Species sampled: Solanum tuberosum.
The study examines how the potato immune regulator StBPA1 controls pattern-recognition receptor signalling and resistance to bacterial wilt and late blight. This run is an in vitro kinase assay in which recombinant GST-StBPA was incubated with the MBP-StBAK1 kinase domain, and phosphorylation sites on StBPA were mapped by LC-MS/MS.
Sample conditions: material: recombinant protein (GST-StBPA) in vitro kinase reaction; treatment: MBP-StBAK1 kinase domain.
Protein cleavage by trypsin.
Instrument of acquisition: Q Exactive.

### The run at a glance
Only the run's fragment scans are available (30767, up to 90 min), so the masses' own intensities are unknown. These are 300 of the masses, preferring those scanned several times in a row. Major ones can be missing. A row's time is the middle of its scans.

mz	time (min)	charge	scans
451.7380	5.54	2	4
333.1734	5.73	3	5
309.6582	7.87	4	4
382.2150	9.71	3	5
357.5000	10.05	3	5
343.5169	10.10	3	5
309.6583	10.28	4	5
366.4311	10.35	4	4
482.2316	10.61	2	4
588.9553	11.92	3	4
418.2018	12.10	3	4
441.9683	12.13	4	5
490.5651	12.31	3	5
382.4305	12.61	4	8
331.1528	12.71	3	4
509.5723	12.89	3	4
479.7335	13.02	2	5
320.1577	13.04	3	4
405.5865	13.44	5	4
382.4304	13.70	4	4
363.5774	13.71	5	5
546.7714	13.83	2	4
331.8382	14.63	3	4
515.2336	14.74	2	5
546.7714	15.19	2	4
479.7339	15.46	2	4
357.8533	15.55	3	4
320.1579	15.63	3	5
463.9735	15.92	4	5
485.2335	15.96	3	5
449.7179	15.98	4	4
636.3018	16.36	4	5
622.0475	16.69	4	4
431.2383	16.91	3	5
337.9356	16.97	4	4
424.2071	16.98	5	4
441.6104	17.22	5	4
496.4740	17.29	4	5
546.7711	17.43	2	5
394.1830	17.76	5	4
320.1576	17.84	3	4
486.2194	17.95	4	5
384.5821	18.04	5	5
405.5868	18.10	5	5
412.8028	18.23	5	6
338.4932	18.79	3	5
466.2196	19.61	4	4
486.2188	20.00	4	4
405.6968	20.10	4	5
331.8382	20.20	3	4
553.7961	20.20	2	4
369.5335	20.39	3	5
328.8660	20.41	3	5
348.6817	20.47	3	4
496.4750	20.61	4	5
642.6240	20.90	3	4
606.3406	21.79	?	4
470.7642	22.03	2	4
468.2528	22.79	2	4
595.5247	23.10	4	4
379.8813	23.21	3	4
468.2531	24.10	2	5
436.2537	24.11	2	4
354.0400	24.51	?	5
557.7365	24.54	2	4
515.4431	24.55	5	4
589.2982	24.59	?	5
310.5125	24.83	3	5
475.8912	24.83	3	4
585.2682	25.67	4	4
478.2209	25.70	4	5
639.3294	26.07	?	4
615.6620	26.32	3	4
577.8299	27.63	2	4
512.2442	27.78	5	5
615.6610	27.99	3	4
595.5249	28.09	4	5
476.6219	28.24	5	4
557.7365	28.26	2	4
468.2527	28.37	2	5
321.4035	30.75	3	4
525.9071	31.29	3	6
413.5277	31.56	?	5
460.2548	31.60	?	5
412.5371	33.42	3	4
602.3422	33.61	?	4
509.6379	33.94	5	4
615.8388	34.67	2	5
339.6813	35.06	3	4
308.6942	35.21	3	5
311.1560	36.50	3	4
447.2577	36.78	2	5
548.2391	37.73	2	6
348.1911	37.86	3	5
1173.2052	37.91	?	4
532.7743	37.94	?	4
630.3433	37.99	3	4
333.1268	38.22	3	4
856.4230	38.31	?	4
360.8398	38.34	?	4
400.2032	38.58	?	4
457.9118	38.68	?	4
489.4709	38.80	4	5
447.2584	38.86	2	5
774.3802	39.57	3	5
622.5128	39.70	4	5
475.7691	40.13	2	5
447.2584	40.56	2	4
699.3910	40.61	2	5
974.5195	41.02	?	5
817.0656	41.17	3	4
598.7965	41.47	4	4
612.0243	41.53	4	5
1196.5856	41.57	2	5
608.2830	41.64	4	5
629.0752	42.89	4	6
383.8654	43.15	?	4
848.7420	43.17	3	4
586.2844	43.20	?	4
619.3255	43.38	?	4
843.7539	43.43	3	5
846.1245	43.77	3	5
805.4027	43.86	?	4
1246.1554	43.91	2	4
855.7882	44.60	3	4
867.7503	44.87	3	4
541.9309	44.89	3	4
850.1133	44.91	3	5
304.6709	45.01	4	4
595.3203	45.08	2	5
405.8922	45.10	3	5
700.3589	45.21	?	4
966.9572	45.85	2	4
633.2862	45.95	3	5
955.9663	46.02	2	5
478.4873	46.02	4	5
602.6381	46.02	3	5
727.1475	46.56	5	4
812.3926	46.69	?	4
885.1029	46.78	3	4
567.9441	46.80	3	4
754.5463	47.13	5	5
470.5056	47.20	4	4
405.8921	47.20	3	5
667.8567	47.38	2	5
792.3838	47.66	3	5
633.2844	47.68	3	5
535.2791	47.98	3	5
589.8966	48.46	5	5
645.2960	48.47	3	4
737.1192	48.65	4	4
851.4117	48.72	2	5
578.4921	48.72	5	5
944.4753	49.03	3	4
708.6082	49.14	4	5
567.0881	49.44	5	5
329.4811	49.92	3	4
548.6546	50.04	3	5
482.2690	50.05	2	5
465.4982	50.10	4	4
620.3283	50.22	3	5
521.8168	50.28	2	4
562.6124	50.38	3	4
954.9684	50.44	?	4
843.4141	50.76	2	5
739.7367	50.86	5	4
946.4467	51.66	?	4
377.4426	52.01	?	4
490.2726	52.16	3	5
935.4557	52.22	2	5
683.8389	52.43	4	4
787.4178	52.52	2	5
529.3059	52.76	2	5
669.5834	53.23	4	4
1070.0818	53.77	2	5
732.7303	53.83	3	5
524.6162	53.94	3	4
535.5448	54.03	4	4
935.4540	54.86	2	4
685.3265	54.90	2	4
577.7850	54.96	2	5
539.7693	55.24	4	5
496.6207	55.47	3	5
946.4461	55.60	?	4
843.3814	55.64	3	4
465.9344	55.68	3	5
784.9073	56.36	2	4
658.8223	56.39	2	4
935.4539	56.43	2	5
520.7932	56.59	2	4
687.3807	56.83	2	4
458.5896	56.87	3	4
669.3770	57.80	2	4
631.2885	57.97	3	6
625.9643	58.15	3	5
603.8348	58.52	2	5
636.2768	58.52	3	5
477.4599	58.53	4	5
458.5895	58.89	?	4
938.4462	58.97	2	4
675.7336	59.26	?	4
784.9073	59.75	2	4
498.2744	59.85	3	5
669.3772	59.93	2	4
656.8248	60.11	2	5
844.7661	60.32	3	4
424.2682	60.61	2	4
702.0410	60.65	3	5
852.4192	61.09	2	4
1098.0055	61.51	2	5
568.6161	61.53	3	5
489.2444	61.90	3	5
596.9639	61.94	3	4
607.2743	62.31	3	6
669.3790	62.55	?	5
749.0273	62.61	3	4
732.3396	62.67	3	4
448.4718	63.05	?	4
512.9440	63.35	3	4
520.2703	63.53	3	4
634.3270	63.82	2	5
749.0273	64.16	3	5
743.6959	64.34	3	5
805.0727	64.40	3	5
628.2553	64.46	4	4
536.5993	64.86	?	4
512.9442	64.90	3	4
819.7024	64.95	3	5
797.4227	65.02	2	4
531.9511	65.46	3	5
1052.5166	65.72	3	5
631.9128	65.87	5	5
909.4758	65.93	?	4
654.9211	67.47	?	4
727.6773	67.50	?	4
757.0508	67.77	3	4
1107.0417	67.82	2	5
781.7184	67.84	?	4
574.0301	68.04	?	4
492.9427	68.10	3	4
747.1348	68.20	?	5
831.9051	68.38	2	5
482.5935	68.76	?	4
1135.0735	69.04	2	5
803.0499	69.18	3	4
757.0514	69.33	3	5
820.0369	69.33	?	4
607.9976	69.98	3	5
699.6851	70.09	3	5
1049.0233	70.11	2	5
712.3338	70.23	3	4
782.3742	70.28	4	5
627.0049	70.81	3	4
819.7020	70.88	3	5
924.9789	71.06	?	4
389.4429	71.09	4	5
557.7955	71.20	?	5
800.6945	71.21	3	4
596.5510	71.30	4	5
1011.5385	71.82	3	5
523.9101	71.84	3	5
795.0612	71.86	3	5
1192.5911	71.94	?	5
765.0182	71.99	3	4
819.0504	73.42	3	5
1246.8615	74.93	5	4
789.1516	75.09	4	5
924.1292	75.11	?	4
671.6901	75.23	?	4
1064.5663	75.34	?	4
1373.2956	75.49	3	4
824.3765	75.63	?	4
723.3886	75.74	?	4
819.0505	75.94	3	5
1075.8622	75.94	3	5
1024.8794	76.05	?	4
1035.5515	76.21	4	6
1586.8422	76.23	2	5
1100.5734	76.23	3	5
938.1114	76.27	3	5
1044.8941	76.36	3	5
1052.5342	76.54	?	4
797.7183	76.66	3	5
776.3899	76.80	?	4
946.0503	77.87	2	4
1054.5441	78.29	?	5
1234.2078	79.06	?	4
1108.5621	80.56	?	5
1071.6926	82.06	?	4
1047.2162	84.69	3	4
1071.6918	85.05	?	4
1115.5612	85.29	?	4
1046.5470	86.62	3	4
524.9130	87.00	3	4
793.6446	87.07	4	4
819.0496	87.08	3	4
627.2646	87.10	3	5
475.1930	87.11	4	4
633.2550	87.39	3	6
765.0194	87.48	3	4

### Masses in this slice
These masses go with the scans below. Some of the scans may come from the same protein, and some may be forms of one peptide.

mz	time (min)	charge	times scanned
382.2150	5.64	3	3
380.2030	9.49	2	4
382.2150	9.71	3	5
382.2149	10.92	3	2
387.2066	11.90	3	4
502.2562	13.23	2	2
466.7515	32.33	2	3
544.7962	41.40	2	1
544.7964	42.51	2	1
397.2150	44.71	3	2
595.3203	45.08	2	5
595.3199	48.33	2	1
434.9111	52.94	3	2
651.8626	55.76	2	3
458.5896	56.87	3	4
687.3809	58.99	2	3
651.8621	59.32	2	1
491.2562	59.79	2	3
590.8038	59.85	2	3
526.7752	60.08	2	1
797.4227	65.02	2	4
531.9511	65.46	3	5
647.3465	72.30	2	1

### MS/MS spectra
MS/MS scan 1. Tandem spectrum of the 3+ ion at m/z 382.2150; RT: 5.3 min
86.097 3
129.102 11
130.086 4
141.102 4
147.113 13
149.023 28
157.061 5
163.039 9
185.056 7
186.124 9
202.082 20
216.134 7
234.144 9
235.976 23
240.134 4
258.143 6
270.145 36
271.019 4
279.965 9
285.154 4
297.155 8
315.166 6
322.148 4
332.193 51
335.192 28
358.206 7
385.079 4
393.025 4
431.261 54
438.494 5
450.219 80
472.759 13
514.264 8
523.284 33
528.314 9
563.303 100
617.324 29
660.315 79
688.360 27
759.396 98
Fragment annotation:
  129.10 y1-H2O
  130.09 y1-NH3
  147.11 y1
  216.13 y4++
  258.14 y2-NH3
  285.15 internal VGQ
  315.17 y3-NH3
  332.19 y3
  358.21 internal TK(cam)A
  431.26 y4
  472.76 y9++
  523.28 y10++
  528.31 b5
  617.32 y6
  688.36 y7
  759.40 y8
Suggested sequence: VTK(cam)AAGEVGQK
Certainty: 0.90
From: Nucleic acid binding protein (LOC102601596, M1CKN2)

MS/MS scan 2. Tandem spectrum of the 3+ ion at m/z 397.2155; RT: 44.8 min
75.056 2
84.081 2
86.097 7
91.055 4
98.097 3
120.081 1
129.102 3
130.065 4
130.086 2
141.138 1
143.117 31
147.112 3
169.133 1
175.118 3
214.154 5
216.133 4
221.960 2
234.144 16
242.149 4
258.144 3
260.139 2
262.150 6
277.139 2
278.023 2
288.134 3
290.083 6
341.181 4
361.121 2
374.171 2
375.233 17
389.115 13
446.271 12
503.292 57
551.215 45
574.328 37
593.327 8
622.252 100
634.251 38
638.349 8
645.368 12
Fragment annotation:
  86.10 imm L/I
  175.12 y1
  242.15 internal GAL
  258.14 b3
  262.15 y2
  341.18 b4-H2O
  375.23 y3
  446.27 y4
  503.29 y5
  574.33 y6
  645.37 y7
Suggested sequence: TGVTWAAGALSR
Certainty: 0.99
From: Nucleic acid binding protein (LOC102601596, M1CKN2)

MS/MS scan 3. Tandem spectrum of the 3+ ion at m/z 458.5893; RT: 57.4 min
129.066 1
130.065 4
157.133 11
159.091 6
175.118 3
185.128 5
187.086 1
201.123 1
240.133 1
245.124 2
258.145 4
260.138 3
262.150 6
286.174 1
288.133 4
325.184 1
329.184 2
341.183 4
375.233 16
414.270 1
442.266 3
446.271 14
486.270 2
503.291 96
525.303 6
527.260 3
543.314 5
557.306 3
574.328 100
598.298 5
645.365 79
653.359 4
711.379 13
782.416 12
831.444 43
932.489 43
Relative to scan 2, this peptide measures about 184.12 Da heavier. Shared peaks include that scan's y1, y2, y3, y4, y5, y6 and y7. Shifted by that mass: that scan's b3 to 442.27 (b5 here).
Fragment annotation:
  129.07 internal AG
  157.13 a2
  159.09 imm W
  175.12 y1
  185.13 b2
  201.12 internal VT
  240.13 internal TGV-H2O
  245.12 y2-NH3
  258.15 internal TGV
  260.14 internal TW-CO
  262.15 y2
  286.17 b3
  288.13 internal TW
  325.18 b4-H2O
  375.23 y3
  414.27 a5
  442.27 b5
  446.27 y4
  486.27 y5-NH3
  503.29 y5
  525.30 b6-H2O
  543.31 b6
  557.31 y6-NH3
  574.33 y6
  645.37 y7
  711.38 b7-H2O
  782.42 b8-H2O
  831.44 y8
  932.49 y9
Suggested sequence: ALTGVTWAAGALSR
Certainty: 0.99
From: Nucleic acid binding protein (LOC102601596, M1CKN2)

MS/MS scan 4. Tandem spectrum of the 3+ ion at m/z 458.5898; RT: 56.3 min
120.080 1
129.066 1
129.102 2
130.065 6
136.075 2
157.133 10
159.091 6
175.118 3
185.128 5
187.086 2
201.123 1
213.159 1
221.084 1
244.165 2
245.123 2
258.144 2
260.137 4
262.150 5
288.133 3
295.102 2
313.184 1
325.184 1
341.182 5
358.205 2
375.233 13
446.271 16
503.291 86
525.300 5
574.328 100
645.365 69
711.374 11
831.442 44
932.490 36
The same precursor as scan 3. The peaks in common include scan 3's y2, y3, y4, y5, y6, y7, y8 and y9.
Fragment annotation:
  129.07 internal AG
  157.13 a2
  159.09 imm W
  175.12 y1
  185.13 b2
  201.12 internal VT
  245.12 y2-NH3
  258.14 internal TGV
  260.14 internal TW-CO
  262.15 y2
  288.13 internal TW
  313.18 internal AGAL
  325.18 b4-H2O
  358.21 y3-NH3
  375.23 y3
  446.27 y4
  503.29 y5
  525.30 b6-H2O
  574.33 y6
  645.37 y7
  711.37 b7-H2O
  831.44 y8
  932.49 y9
Suggested sequence: ALTGVTWAAGALSR
Certainty: 0.99
From: Nucleic acid binding protein (LOC102601596, M1CKN2)

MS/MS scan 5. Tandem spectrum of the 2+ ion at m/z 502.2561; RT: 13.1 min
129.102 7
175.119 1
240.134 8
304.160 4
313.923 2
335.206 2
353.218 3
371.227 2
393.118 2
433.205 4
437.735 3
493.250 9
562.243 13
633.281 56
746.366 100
Fragment annotation:
  175.12 y1
  240.13 b2-H2O
  304.16 y2
  353.22 b3-H2O
  371.23 b3
  433.21 y3
  437.74 y7++
  493.25 precursor-H2O++
  562.24 y4
  633.28 y5
  746.37 y6
Suggested sequence: EKLAEEER
Certainty: 0.99
From: Nucleic acid binding protein (LOC102601596, M1CKN2)

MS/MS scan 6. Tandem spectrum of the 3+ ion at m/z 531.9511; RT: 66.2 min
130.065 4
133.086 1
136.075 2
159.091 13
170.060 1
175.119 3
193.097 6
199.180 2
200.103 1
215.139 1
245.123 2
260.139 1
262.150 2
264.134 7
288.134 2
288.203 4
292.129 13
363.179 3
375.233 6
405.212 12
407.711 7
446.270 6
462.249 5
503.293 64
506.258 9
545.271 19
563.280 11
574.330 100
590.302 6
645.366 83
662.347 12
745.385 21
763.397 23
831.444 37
Compared with scan 4, this peptide measures about 220.08 Da heavier. Recurring here: scan 4's y1, y2, y3, y4, y5, y6, y7 and y8. Shifted by that mass: that scan's b2 to 405.21 (b3 here).
Fragment annotation:
  136.08 imm Y
  159.09 imm W
  175.12 y1
  193.10 a1
  200.10 internal AAG
  215.14 internal LT
  245.12 y2-NH3
  260.14 internal TW-CO
  262.15 y2
  264.13 a2
  288.13 internal TW
  292.13 b2
  375.23 y3
  405.21 b3
  407.71 y8-NH3++
  446.27 y4
  503.29 y5
  506.26 b4
  545.27 b5-H2O
  563.28 b5
  574.33 y6
  645.37 y7
  662.35 b6
  745.39 b7-H2O
  763.40 b7
  831.44 y8
Suggested sequence: (cam)-YALTGVTWAAGALSR
Certainty: 0.75
Next best: something unlisted (0.25)
From: Nucleic acid binding protein (LOC102601596, M1CKN2), if the peptide is right

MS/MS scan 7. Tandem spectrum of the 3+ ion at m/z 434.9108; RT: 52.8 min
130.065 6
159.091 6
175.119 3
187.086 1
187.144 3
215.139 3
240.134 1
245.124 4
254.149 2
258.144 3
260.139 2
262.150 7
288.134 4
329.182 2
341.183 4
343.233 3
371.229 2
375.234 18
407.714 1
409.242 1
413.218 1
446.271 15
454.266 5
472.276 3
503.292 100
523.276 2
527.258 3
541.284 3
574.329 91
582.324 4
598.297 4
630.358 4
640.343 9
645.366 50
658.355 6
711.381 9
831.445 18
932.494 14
Relative to scan 3, the neutral mass is about 71.04 Da lighter. Recurring here: that scan's y2, y3, y4, y5, y6, y7, y8 and y9. Moved by the same mass: scan 3's b3 to 215.14 (b2 here), b5 to 371.23 (b4 here), b6 to 472.28 (b5 here).
Fragment annotation:
  159.09 imm W
  175.12 y1
  187.14 a2
  215.14 b2
  240.13 internal TGV-H2O
  245.12 y2-NH3
  254.15 b3-H2O
  258.14 internal TGV
  260.14 internal TW-CO
  262.15 y2
  288.13 internal TW
  329.18 internal GALS
  343.23 a4
  371.23 b4
  375.23 y3
  407.71 y8-NH3++
  446.27 y4
  454.27 b5-H2O
  472.28 b5
  503.29 y5
  574.33 y6
  630.36 a6
  640.34 b6-H2O
  645.37 y7
  658.36 b6
  711.38 b7-H2O
  831.45 y8
  932.49 y9
Suggested sequence: LTGVTWAAGALSR
Certainty: 0.99
From: Nucleic acid binding protein (LOC102601596, M1CKN2)

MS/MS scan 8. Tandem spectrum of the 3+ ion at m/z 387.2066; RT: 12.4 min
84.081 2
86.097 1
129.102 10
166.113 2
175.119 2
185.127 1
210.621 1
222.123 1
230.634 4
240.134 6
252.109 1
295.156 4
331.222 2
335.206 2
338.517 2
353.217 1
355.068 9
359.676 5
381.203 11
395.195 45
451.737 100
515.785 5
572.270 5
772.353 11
Fragment annotation:
  84.08 imm K-NH3
  86.10 imm L/I
  166.11 y2++
  175.12 y1
  185.13 internal LA
  222.12 y3-NH3++
  230.63 y3++
  240.13 b2-H2O
  295.16 y4++
  331.22 y2
  353.22 b3-H2O
  359.68 y5++
  381.20 precursor-H2O+++
  395.20 y6++
  451.74 y7++
  515.79 y8++
  772.35 y6-NH3
Suggested sequence: EKLAEEERR
Certainty: 0.99
From: Nucleic acid binding protein (LOC102601596, M1CKN2)

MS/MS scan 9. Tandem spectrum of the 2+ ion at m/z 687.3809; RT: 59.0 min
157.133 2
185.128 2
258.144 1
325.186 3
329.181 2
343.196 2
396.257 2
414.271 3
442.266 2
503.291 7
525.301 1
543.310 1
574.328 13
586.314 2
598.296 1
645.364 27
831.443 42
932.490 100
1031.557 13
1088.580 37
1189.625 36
The same neutral mass as scan 4, at another charge, but 3 min later. Recurring here: that scan's b2, y5, y6, y7, y8 and y9.
Fragment annotation:
  157.13 a2
  185.13 b2
  258.14 internal TGV
  325.19 b4-H2O
  329.18 internal GALS
  343.20 b4
  414.27 a5
  442.27 b5
  503.29 y5
  525.30 b6-H2O
  543.31 b6
  574.33 y6
  586.31 y12-H2O++
  645.36 y7
  831.44 y8
  932.49 y9
  1031.56 y10
  1088.58 y11
  1189.63 y12
Suggested sequence: ALTGVTWAAGALSR
Certainty: 0.99
From: Nucleic acid binding protein (LOC102601596, M1CKN2)

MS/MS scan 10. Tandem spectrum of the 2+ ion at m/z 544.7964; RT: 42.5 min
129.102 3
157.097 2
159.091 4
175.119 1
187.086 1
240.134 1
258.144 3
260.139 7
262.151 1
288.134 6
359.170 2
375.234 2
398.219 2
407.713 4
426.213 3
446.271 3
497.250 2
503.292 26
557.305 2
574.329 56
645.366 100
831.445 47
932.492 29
Against scan 2, this peptide measures about 101.05 Da lighter. The peaks in common include that scan's y1, y2, y3, y4, y5, y6 and y7. Shifted by that mass: that scan's b3 to 157.10 (b2 here).
Fragment annotation:
  129.10 a2
  157.10 b2
  159.09 imm W
  175.12 y1
  240.13 b3-H2O
  258.14 b3
  260.14 internal TW-CO
  262.15 y2
  288.13 internal TW
  359.17 internal TWA
  375.23 y3
  407.71 y8-NH3++
  426.21 b4-H2O
  446.27 y4
  497.25 b5-H2O
  503.29 y5
  557.31 y6-NH3
  574.33 y6
  645.37 y7
  831.45 y8
  932.49 y9
Suggested sequence: GVTWAAGALSR
Certainty: 0.99
From: Nucleic acid binding protein (LOC102601596, M1CKN2)

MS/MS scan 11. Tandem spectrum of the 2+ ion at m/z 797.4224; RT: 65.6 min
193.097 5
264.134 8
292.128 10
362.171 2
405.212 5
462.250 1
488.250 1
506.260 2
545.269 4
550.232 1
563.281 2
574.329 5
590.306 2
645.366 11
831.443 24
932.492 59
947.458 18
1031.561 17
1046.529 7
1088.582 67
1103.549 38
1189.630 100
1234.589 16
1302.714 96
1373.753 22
Compared with scan 4, this peptide measures about 220.08 Da heavier. The peaks in common include that scan's y6, y7, y8 and y9. Moved by the same mass: that scan's b2 to 405.21 (b3 here).
Fragment annotation:
  193.10 a1
  264.13 a2
  292.13 b2
  405.21 b3
  488.25 b4-H2O
  506.26 b4
  545.27 b5-H2O
  563.28 b5
  574.33 y6
  645.37 y7
  831.44 y8
  932.49 y9
  1031.56 y10
  1088.58 y11
  1189.63 y12
  1302.71 y13
  1373.75 y14
Suggested sequence: (cam)-YALTGVTWAAGALSR
Certainty: 0.85
Next best: something unlisted (0.15)
From: Nucleic acid binding protein (LOC102601596, M1CKN2)

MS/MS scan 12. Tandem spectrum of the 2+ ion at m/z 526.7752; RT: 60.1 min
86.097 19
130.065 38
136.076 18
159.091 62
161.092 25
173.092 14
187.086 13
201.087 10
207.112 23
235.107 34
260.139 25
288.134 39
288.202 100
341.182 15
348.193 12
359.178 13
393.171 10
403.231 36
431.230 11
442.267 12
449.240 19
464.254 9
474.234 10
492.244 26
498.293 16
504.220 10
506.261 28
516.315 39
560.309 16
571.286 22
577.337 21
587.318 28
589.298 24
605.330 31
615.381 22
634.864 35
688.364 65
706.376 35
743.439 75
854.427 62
Fragment annotation:
  86.10 imm L/I
  136.08 imm Y
  159.09 imm W
  161.09 y2
  207.11 a2
  235.11 b2
  348.19 b3
  431.23 b4-H2O
  449.24 b4
  506.26 b5
  577.34 a6
  587.32 b6-H2O
  605.33 b6
  688.36 b7-H2O
  706.38 b7
Suggested sequence: YALTGVTWAA
Certainty: 0.99
From: Nucleic acid binding protein (LOC102601596, M1CKN2)

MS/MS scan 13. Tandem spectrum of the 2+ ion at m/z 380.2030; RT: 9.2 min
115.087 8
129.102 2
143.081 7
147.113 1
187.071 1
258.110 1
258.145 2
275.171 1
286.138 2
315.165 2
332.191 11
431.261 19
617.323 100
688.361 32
Against scan 1, the neutral mass is about 385.23 Da lighter. Shared peaks include scan 1's y1, y3, y4, y6 and y7. Shifted by that mass: scan 1's b5 to 143.08 (b2 here).
Fragment annotation:
  115.09 a2
  129.10 y1-H2O
  143.08 b2
  147.11 y1
  187.07 internal GE
  258.11 internal AGE
  258.15 y2-NH3
  275.17 y2
  286.14 internal GEV
  315.17 y3-NH3
  332.19 y3
  431.26 y4
  617.32 y6
  688.36 y7
Suggested sequence: AAGEVGQK
Certainty: 0.99
From: Nucleic acid binding protein (LOC102601596, M1CKN2)

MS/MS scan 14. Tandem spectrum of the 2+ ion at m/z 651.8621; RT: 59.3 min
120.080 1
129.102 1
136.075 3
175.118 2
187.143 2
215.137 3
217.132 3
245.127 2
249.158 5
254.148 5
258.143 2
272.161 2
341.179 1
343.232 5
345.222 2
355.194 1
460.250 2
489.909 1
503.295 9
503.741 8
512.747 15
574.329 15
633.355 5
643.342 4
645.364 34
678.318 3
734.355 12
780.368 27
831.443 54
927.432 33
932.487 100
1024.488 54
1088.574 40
The same neutral mass as scan 7, at another charge, but 7 min later. Shared peaks include that scan's b2, y1, y5, y6, y7, y8 and y9.
Fragment annotation:
  175.12 y1
  187.14 a2
  215.14 b2
  245.13 y2-NH3
  254.15 b3-H2O
  258.14 internal TGV
  272.16 b3
  503.30 y5
  574.33 y6
  643.34 precursor-NH3++
  645.36 y7
  831.44 y8
  932.49 y9
  1088.57 y11
Suggested sequence: LTGVTWAAGALSR
Certainty: 0.99
From: Nucleic acid binding protein (LOC102601596, M1CKN2)

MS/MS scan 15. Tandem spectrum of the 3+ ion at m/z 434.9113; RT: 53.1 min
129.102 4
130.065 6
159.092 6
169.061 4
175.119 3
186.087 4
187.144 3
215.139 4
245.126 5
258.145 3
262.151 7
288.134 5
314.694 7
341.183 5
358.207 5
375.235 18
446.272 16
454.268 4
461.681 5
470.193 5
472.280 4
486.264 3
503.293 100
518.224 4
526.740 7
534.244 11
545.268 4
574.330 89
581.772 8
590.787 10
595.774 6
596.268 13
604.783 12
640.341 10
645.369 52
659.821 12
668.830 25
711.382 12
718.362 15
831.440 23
The same precursor as scan 7 and at about the same time. Recurring here: that scan's y1, y2, y3, y4, y5, y6, y7 and y8.
Fragment annotation:
  159.09 imm W
  175.12 y1
  187.14 a2
  215.14 b2
  245.13 y2-NH3
  258.15 internal TGV
  262.15 y2
  288.13 internal TW
  358.21 y3-NH3
  375.24 y3
  446.27 y4
  454.27 b5-H2O
  472.28 b5
  486.26 y5-NH3
  503.29 y5
  574.33 y6
  640.34 b6-H2O
  645.37 y7
  711.38 b7-H2O
  831.44 y8
Suggested sequence: LTGVTWAAGALSR
Certainty: 0.99
From: Nucleic acid binding protein (LOC102601596, M1CKN2)

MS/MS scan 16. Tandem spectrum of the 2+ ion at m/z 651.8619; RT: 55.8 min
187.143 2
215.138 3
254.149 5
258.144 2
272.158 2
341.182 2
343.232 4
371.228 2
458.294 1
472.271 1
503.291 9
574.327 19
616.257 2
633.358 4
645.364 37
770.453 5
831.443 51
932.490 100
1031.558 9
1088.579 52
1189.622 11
The same precursor as scan 14, but 4 min earlier. Recurring here: that scan's b2, b3, y5, y6, y7, y8, y9 and y11.
Fragment annotation:
  187.14 a2
  215.14 b2
  254.15 b3-H2O
  258.14 internal TGV
  272.16 b3
  343.23 a4
  371.23 b4
  472.27 b5
  503.29 y5
  574.33 y6
  645.36 y7
  831.44 y8
  932.49 y9
  1031.56 y10
  1088.58 y11
  1189.62 y12
Suggested sequence: LTGVTWAAGALSR
Certainty: 0.99
From: Nucleic acid binding protein (LOC102601596, M1CKN2)

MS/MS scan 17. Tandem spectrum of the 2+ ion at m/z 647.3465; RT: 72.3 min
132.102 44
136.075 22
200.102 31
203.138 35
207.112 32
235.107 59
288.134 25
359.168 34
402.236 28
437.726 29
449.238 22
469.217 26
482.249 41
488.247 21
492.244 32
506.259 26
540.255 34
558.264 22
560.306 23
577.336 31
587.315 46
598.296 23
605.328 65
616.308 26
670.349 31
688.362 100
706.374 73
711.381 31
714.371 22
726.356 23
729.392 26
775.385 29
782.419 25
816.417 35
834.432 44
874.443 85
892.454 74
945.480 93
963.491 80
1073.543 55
Against scan 12, this peptide measures about 241.14 Da heavier. The peaks in common include scan 12's b2, b4, b5, b6 and b7. Shifted by that mass: scan 12's y2 to 402.24 (y5 here).
Fragment annotation:
  132.10 y1
  136.08 imm Y
  200.10 internal AAG
  203.14 y2
  207.11 a2
  235.11 b2
  288.13 internal TW
  359.17 internal TWA
  402.24 y5
  449.24 b4
  488.25 b5-H2O
  506.26 b5
  577.34 a6
  587.32 b6-H2O
  605.33 b6
  688.36 b7-H2O
  706.37 b7
  874.44 b8-H2O
  892.45 b8
  945.48 b9-H2O
  963.49 b9
  1073.54 b11-H2O
Suggested sequence: YALTGVTWAAGAL
Certainty: 0.99
From: Nucleic acid binding protein (LOC102601596, M1CKN2)

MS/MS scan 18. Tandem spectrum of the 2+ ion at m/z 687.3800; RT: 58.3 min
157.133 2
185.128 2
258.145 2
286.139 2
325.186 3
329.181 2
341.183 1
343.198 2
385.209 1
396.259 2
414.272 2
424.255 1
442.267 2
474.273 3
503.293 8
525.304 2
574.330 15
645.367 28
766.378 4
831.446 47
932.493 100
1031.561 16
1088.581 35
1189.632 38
The same neutral mass as scan 3, at another charge. The peaks in common include that scan's b2, b5, y5, y6, y7, y8 and y9.
Fragment annotation:
  157.13 a2
  185.13 b2
  258.15 internal TGV
  325.19 b4-H2O
  329.18 internal GALS
  343.20 b4
  414.27 a5
  424.26 b5-H2O
  442.27 b5
  503.29 y5
  525.30 b6-H2O
  574.33 y6
  645.37 y7
  831.45 y8
  932.49 y9
  1031.56 y10
  1088.58 y11
  1189.63 y12
Suggested sequence: ALTGVTWAAGALSR
Certainty: 0.99
From: Nucleic acid binding protein (LOC102601596, M1CKN2)

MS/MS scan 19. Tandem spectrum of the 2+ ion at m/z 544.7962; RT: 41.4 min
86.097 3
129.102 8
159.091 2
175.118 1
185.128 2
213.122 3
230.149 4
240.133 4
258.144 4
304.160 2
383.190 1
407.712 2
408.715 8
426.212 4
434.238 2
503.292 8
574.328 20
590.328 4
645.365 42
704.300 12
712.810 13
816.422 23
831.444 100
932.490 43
The same precursor as scan 10. Recurring here: that scan's b3, y1, y5, y6, y7, y8 and y9.
Fragment annotation:
  86.10 imm L/I
  129.10 a2
  159.09 imm W
  175.12 y1
  185.13 internal AL
  230.15 a3
  240.13 b3-H2O
  258.14 b3
  407.71 y8-NH3++
  426.21 b4-H2O
  503.29 y5
  574.33 y6
  645.37 y7
  831.44 y8
  932.49 y9
Suggested sequence: GVTWAAGALSR
Certainty: 0.99
From: Nucleic acid binding protein (LOC102601596, M1CKN2)

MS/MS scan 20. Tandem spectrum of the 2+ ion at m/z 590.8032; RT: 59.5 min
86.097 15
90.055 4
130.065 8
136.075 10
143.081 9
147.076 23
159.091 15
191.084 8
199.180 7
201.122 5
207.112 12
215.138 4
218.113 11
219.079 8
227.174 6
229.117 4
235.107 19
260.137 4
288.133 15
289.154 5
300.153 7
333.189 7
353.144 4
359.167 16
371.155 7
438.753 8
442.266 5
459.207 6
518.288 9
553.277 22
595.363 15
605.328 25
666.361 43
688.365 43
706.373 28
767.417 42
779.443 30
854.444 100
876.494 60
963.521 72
Relative to scan 17, the neutral mass is about 113.09 Da lighter. Recurring here: that scan's b2, b6 and b7. Shifted by that mass: that scan's y2 to 90.06 (y1 here).
Fragment annotation:
  86.10 imm L/I
  90.06 y1
  136.08 imm Y
  147.08 y2
  159.09 imm W
  207.11 a2
  218.11 y3
  235.11 b2
  359.17 internal TWA
  605.33 b6
  688.37 b7-H2O
  706.37 b7
Suggested sequence: YALTGVTWAAGA
Certainty: 0.99
From: Nucleic acid binding protein (LOC102601596, M1CKN2)

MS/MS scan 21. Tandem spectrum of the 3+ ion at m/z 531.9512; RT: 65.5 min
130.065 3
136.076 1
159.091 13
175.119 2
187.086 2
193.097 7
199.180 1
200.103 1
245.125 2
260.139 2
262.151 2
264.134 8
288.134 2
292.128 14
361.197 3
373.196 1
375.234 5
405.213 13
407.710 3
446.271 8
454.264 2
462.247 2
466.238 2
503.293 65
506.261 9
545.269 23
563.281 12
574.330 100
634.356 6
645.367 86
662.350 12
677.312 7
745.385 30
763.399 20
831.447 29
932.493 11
The same neutral mass as scan 11, in a different charge state and at about the same time. Recurring here: scan 11's b2, b3, b4, b5, y6, y7, y8 and y9.
Fragment annotation:
  136.08 imm Y
  159.09 imm W
  175.12 y1
  193.10 a1
  200.10 internal AAG
  245.13 y2-NH3
  260.14 internal TW-CO
  262.15 y2
  264.13 a2
  288.13 internal TW
  292.13 b2
  375.23 y3
  405.21 b3
  407.71 y8-NH3++
  446.27 y4
  503.29 y5
  506.26 b4
  545.27 b5-H2O
  563.28 b5
  574.33 y6
  634.36 a6
  645.37 y7
  662.35 b6
  745.39 b7-H2O
  763.40 b7
  831.45 y8
  932.49 y9
Suggested sequence: (cam)-YALTGVTWAAGALSR
Certainty: 0.75
Next best: something unlisted (0.25)
From: Nucleic acid binding protein (LOC102601596, M1CKN2), if the peptide is right

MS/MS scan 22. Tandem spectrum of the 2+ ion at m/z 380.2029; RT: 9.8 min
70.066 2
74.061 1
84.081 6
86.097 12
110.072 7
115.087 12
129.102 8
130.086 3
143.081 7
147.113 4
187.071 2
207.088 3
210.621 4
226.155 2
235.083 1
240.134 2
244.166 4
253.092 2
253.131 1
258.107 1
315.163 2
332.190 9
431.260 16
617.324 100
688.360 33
Same precursor as scan 13. The peaks in common include that scan's b2, y1, y3, y4, y6 and y7.
Fragment annotation:
  84.08 imm K-NH3
  115.09 a2
  129.10 y1-H2O
  130.09 y1-NH3
  143.08 b2
  147.11 y1
  187.07 internal GE
  258.11 internal AGE
  315.16 y3-NH3
  332.19 y3
  431.26 y4
  617.32 y6
  688.36 y7
Suggested sequence: AAGEVGQK
Certainty: 0.99
From: Nucleic acid binding protein (LOC102601596, M1CKN2)

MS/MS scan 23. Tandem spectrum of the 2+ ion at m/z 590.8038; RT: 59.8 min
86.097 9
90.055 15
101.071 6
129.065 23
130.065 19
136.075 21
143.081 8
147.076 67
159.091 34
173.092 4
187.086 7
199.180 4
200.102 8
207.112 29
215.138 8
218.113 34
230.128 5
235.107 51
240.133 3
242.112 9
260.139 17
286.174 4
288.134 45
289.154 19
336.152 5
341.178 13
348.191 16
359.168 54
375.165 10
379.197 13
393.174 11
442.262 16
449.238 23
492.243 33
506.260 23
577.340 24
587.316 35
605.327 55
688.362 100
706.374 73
The same precursor as scan 20 and at about the same time. Recurring here: that scan's b2, b6, b7, y1, y2 and y3.
Fragment annotation:
  86.10 imm L/I
  90.06 y1
  129.07 y2-H2O
  136.08 imm Y
  143.08 internal AA
  147.08 y2
  159.09 imm W
  200.10 y3-H2O
  207.11 a2
  215.14 internal LT
  218.11 y3
  235.11 b2
  260.14 internal TW-CO
  286.17 internal ALT
  288.13 internal TW
  348.19 b3
  359.17 internal TWA
  449.24 b4
  506.26 b5
  587.32 b6-H2O
  605.33 b6
  688.36 b7-H2O
  706.37 b7
Suggested sequence: YALTGVTWAAGA
Certainty: 0.99
From: Nucleic acid binding protein (LOC102601596, M1CKN2)

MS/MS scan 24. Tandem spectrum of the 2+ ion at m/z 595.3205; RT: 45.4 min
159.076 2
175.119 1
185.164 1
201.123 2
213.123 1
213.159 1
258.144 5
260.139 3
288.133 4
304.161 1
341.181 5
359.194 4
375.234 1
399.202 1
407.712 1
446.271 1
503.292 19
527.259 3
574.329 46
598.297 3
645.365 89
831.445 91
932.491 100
Same neutral mass as scan 2, at another charge. The peaks in common include that scan's b3, y1, y3, y4, y5, y6 and y7.
Fragment annotation:
  159.08 b2
  175.12 y1
  201.12 internal VT
  258.14 b3
  260.14 internal TW-CO
  288.13 internal TW
  341.18 b4-H2O
  359.19 b4
  375.23 y3
  407.71 y8-NH3++
  446.27 y4
  503.29 y5
  527.26 b5-H2O
  574.33 y6
  598.30 b6-H2O
  645.37 y7
  831.45 y8
  932.49 y9
Suggested sequence: TGVTWAAGALSR
Certainty: 0.99
From: Nucleic acid binding protein (LOC102601596, M1CKN2)

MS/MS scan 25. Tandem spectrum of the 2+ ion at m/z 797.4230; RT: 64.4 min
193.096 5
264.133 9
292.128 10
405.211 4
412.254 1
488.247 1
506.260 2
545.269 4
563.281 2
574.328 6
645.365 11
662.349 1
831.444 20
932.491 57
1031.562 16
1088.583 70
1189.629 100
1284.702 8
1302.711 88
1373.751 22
Same precursor as scan 11. Shared peaks include scan 11's y7, y8, y9, y10, y11, y12, y13 and y14.
Fragment annotation:
  193.10 a1
  264.13 a2
  292.13 b2
  405.21 b3
  488.25 b4-H2O
  506.26 b4
  545.27 b5-H2O
  563.28 b5
  574.33 y6
  645.37 y7
  662.35 b6
  831.44 y8
  932.49 y9
  1031.56 y10
  1088.58 y11
  1189.63 y12
  1284.70 y13-H2O
  1302.71 y13
  1373.75 y14
Suggested sequence: (cam)-YALTGVTWAAGALSR
Certainty: 0.80
Next best: something unlisted (0.20)
From: Nucleic acid binding protein (LOC102601596, M1CKN2), if the peptide is right

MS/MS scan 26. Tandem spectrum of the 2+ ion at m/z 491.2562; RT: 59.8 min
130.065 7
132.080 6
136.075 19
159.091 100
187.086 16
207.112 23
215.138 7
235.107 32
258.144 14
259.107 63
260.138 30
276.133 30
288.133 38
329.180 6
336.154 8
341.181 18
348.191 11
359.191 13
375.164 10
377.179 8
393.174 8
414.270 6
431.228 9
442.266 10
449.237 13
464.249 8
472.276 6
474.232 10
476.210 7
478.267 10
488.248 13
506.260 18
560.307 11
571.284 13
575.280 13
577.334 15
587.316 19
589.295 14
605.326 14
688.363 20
Compared with scan 12, the neutral mass is about 71.04 Da lighter. Shared peaks include scan 12's b2, b3, b4, b5 and b6.
Fragment annotation:
  136.08 imm Y
  159.09 imm W
  207.11 a2
  215.14 internal LT
  235.11 b2
  258.14 internal TGV
  260.14 internal TW-CO
  276.13 y2
  288.13 internal TW
  348.19 b3
  359.19 internal TGVT
  377.18 y3
  431.23 b4-H2O
  449.24 b4
  478.27 a5
  488.25 b5-H2O
  506.26 b5
  577.33 a6
  587.32 b6-H2O
  605.33 b6
  688.36 b7-H2O
Suggested sequence: YALTGVTWA
Certainty: 0.99
From: Nucleic acid binding protein (LOC102601596, M1CKN2)

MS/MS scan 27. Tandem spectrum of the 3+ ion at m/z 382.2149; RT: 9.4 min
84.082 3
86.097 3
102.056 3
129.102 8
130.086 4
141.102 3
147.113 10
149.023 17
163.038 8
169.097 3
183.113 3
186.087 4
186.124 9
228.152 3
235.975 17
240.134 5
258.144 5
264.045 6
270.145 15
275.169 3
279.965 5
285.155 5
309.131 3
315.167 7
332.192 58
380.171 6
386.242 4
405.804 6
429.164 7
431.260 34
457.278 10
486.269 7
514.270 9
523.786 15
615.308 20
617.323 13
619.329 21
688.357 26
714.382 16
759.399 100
The same precursor as scan 1, but 4 min later. A modification may sit on another residue here, which would move the fragments between the two sites. Recurring here: that scan's y1, y3, y4, y6, y7 and y8.
Fragment annotation:
  84.08 imm K-NH3
  102.06 imm E
  129.10 a1
  130.09 y1-NH3
  147.11 y1
  186.09 internal GQ
  240.13 b2-H2O
  258.14 b2
  275.17 y2
  285.16 internal VGQ
  315.17 y3-NH3
  332.19 y3
  386.24 b3
  431.26 y4
  457.28 b4
  617.32 y6
  688.36 y7
  714.38 b7
  759.40 y8
Suggested sequence: (cam)-VTKAAGEVGQK
Certainty: 0.55
Next best: VTK(cam)AAGEVGQK (0.20); something unlisted (0.25)
The doubt is over which residue is modified.
From: Nucleic acid binding protein (LOC102601596, M1CKN2), if the peptide is right

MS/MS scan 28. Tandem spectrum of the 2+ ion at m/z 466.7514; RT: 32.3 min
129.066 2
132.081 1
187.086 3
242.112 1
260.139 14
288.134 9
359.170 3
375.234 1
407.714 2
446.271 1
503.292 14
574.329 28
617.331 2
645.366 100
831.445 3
Relative to scan 19, the neutral mass is about 156.09 Da lighter. The peaks in common include scan 19's y5, y6, y7 and y8.
Fragment annotation:
  129.07 internal AG
  260.14 a2
  288.13 b2
  359.17 b3
  375.23 y3
  407.71 y8-NH3++
  446.27 y4
  503.29 y5
  574.33 y6
  645.37 y7
  831.45 y8
Suggested sequence: TWAAGALSR
Certainty: 0.99
From: Nucleic acid binding protein (LOC102601596, M1CKN2)

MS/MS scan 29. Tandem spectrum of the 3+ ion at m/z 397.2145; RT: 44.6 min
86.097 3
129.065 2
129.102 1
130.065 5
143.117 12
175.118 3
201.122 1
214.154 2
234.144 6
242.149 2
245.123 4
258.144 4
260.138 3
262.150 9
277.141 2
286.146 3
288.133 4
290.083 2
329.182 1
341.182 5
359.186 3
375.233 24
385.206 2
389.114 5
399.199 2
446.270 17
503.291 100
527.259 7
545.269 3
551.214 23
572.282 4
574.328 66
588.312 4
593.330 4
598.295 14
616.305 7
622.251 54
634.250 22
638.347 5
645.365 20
The same precursor as scan 2 and at about the same time. Recurring here: that scan's b3, y1, y2, y3, y4, y5, y6 and y7.
Fragment annotation:
  86.10 imm L/I
  129.07 internal AG
  175.12 y1
  201.12 internal VT
  242.15 internal GAL
  245.12 y2-NH3
  258.14 b3
  260.14 internal TW-CO
  262.15 y2
  288.13 internal TW
  329.18 internal GALS
  341.18 b4-H2O
  359.19 b4
  375.23 y3
  446.27 y4
  503.29 y5
  527.26 b5-H2O
  545.27 b5
  574.33 y6
  588.31 a6
  598.30 b6-H2O
  616.31 b6
  645.37 y7
Suggested sequence: TGVTWAAGALSR
Certainty: 0.99
From: Nucleic acid binding protein (LOC102601596, M1CKN2)

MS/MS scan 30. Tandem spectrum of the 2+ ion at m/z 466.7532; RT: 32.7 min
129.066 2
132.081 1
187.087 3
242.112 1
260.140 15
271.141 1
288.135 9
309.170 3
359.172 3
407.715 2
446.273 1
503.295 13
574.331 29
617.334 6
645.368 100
The same precursor as scan 28 and at about the same time. The peaks in common include scan 28's b2, b3, y4, y5, y6 and y7.
Fragment annotation:
  129.07 internal AG
  260.14 a2
  271.14 internal AAGA
  288.14 b2
  359.17 b3
  407.72 y8-NH3++
  446.27 y4
  503.30 y5
  574.33 y6
  645.37 y7
Suggested sequence: TWAAGALSR
Certainty: 0.98
From: Nucleic acid binding protein (LOC102601596, M1CKN2)

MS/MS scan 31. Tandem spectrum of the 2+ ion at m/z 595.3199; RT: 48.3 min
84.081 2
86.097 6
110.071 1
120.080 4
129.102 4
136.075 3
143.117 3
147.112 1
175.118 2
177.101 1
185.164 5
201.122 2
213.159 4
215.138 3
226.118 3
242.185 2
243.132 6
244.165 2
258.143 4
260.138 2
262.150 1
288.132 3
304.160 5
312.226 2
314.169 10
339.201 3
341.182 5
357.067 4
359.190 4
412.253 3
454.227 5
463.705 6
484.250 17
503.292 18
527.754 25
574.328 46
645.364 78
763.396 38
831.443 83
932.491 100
The same neutral mass as scan 2, at another charge, but 4 min later. The peaks in common include that scan's b3, y1, y2, y5, y6 and y7.
Fragment annotation:
  86.10 imm L/I
  175.12 y1
  201.12 internal VT
  258.14 b3
  260.14 internal TW-CO
  262.15 y2
  288.13 internal TW
  341.18 b4-H2O
  359.19 b4
  503.29 y5
  574.33 y6
  645.36 y7
  831.44 y8
  932.49 y9
Suggested sequence: TGVTWAAGALSR
Certainty: 0.99
From: Nucleic acid binding protein (LOC102601596, M1CKN2)

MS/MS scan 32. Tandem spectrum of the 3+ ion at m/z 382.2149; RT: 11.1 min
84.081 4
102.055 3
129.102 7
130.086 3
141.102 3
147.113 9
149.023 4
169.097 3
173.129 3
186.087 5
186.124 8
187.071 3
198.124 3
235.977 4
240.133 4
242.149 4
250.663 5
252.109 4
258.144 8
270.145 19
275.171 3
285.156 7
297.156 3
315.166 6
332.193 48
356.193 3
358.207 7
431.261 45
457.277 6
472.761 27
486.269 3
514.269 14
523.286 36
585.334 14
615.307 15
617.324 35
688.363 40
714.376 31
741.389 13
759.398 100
The same precursor as scan 1, but 6 min later. Shared peaks include scan 1's y1, y3, y4, y6, y7, y8, y9++ and y10++.
Fragment annotation:
  84.08 imm K-NH3
  102.06 imm E
  129.10 y1-H2O
  130.09 y1-NH3
  147.11 y1
  173.13 a2
  186.09 internal GQ
  187.07 internal GE
  258.14 y2-NH3
  275.17 y2
  285.16 internal VGQ
  315.17 y3-NH3
  332.19 y3
  358.21 internal TK(cam)A
  431.26 y4
  457.28 b4
  472.76 y9++
  523.29 y10++
  585.33 b6
  617.32 y6
  688.36 y7
  714.38 b7
  741.39 y8-H2O
  759.40 y8
Suggested sequence: VTK(cam)AAGEVGQK
Certainty: 0.85
Next best: (cam)-VTKAAGEVGQK (0.05)
The doubt is over which residue is modified.
From: Nucleic acid binding protein (LOC102601596, M1CKN2)

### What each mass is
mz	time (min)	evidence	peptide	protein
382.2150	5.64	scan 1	VTK(cam)AAGEVGQK	Nucleic acid binding protein (M1CKN2)
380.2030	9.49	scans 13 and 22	AAGEVGQK	Nucleic acid binding protein (M1CKN2)
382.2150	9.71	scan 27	(cam)-VTKAAGEVGQK (uncertain)	Nucleic acid binding protein (M1CKN2), if the peptide is right
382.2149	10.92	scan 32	VTK(cam)AAGEVGQK (site uncertain)	Nucleic acid binding protein (M1CKN2)
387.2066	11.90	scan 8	EKLAEEERR	Nucleic acid binding protein (M1CKN2)
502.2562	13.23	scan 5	EKLAEEER	Nucleic acid binding protein (M1CKN2)
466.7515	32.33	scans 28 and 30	TWAAGALSR	Nucleic acid binding protein (M1CKN2)
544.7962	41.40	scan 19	GVTWAAGALSR	Nucleic acid binding protein (M1CKN2)
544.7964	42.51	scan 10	GVTWAAGALSR	Nucleic acid binding protein (M1CKN2)
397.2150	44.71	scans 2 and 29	TGVTWAAGALSR	Nucleic acid binding protein (M1CKN2)
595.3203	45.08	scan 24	TGVTWAAGALSR	Nucleic acid binding protein (M1CKN2)
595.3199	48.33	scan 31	TGVTWAAGALSR	Nucleic acid binding protein (M1CKN2)
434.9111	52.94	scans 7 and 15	LTGVTWAAGALSR	Nucleic acid binding protein (M1CKN2)
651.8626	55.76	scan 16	LTGVTWAAGALSR	Nucleic acid binding protein (M1CKN2)
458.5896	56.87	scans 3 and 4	ALTGVTWAAGALSR	Nucleic acid binding protein (M1CKN2)
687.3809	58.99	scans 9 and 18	ALTGVTWAAGALSR	Nucleic acid binding protein (M1CKN2)
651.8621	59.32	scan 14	LTGVTWAAGALSR	Nucleic acid binding protein (M1CKN2)
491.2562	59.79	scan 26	YALTGVTWA	Nucleic acid binding protein (M1CKN2)
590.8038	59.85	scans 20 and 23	YALTGVTWAAGA	Nucleic acid binding protein (M1CKN2)
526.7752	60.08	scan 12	YALTGVTWAA	Nucleic acid binding protein (M1CKN2)
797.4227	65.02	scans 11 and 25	(cam)-YALTGVTWAAGALSR	Nucleic acid binding protein (M1CKN2)
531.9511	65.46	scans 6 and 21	(cam)-YALTGVTWAAGALSR (uncertain)	Nucleic acid binding protein (M1CKN2), if the peptide is right
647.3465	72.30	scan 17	YALTGVTWAAGAL	Nucleic acid binding protein (M1CKN2)

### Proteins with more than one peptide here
- Scans 1, 2, 3, 4, 5, 7, 8, 9, 10, 11, 12, 13, 14, 15, 16, 17, 18, 19, 20, 22, 23, 24, 26, 28, 29, 30, 31 and 32: 14 peptides of Nucleic acid binding protein (LOC102601596, M1CKN2). These scans cover residues 206-231 and 234-242 of its 340 residues. Scans 6, 21, 25 and 27 may belong here too.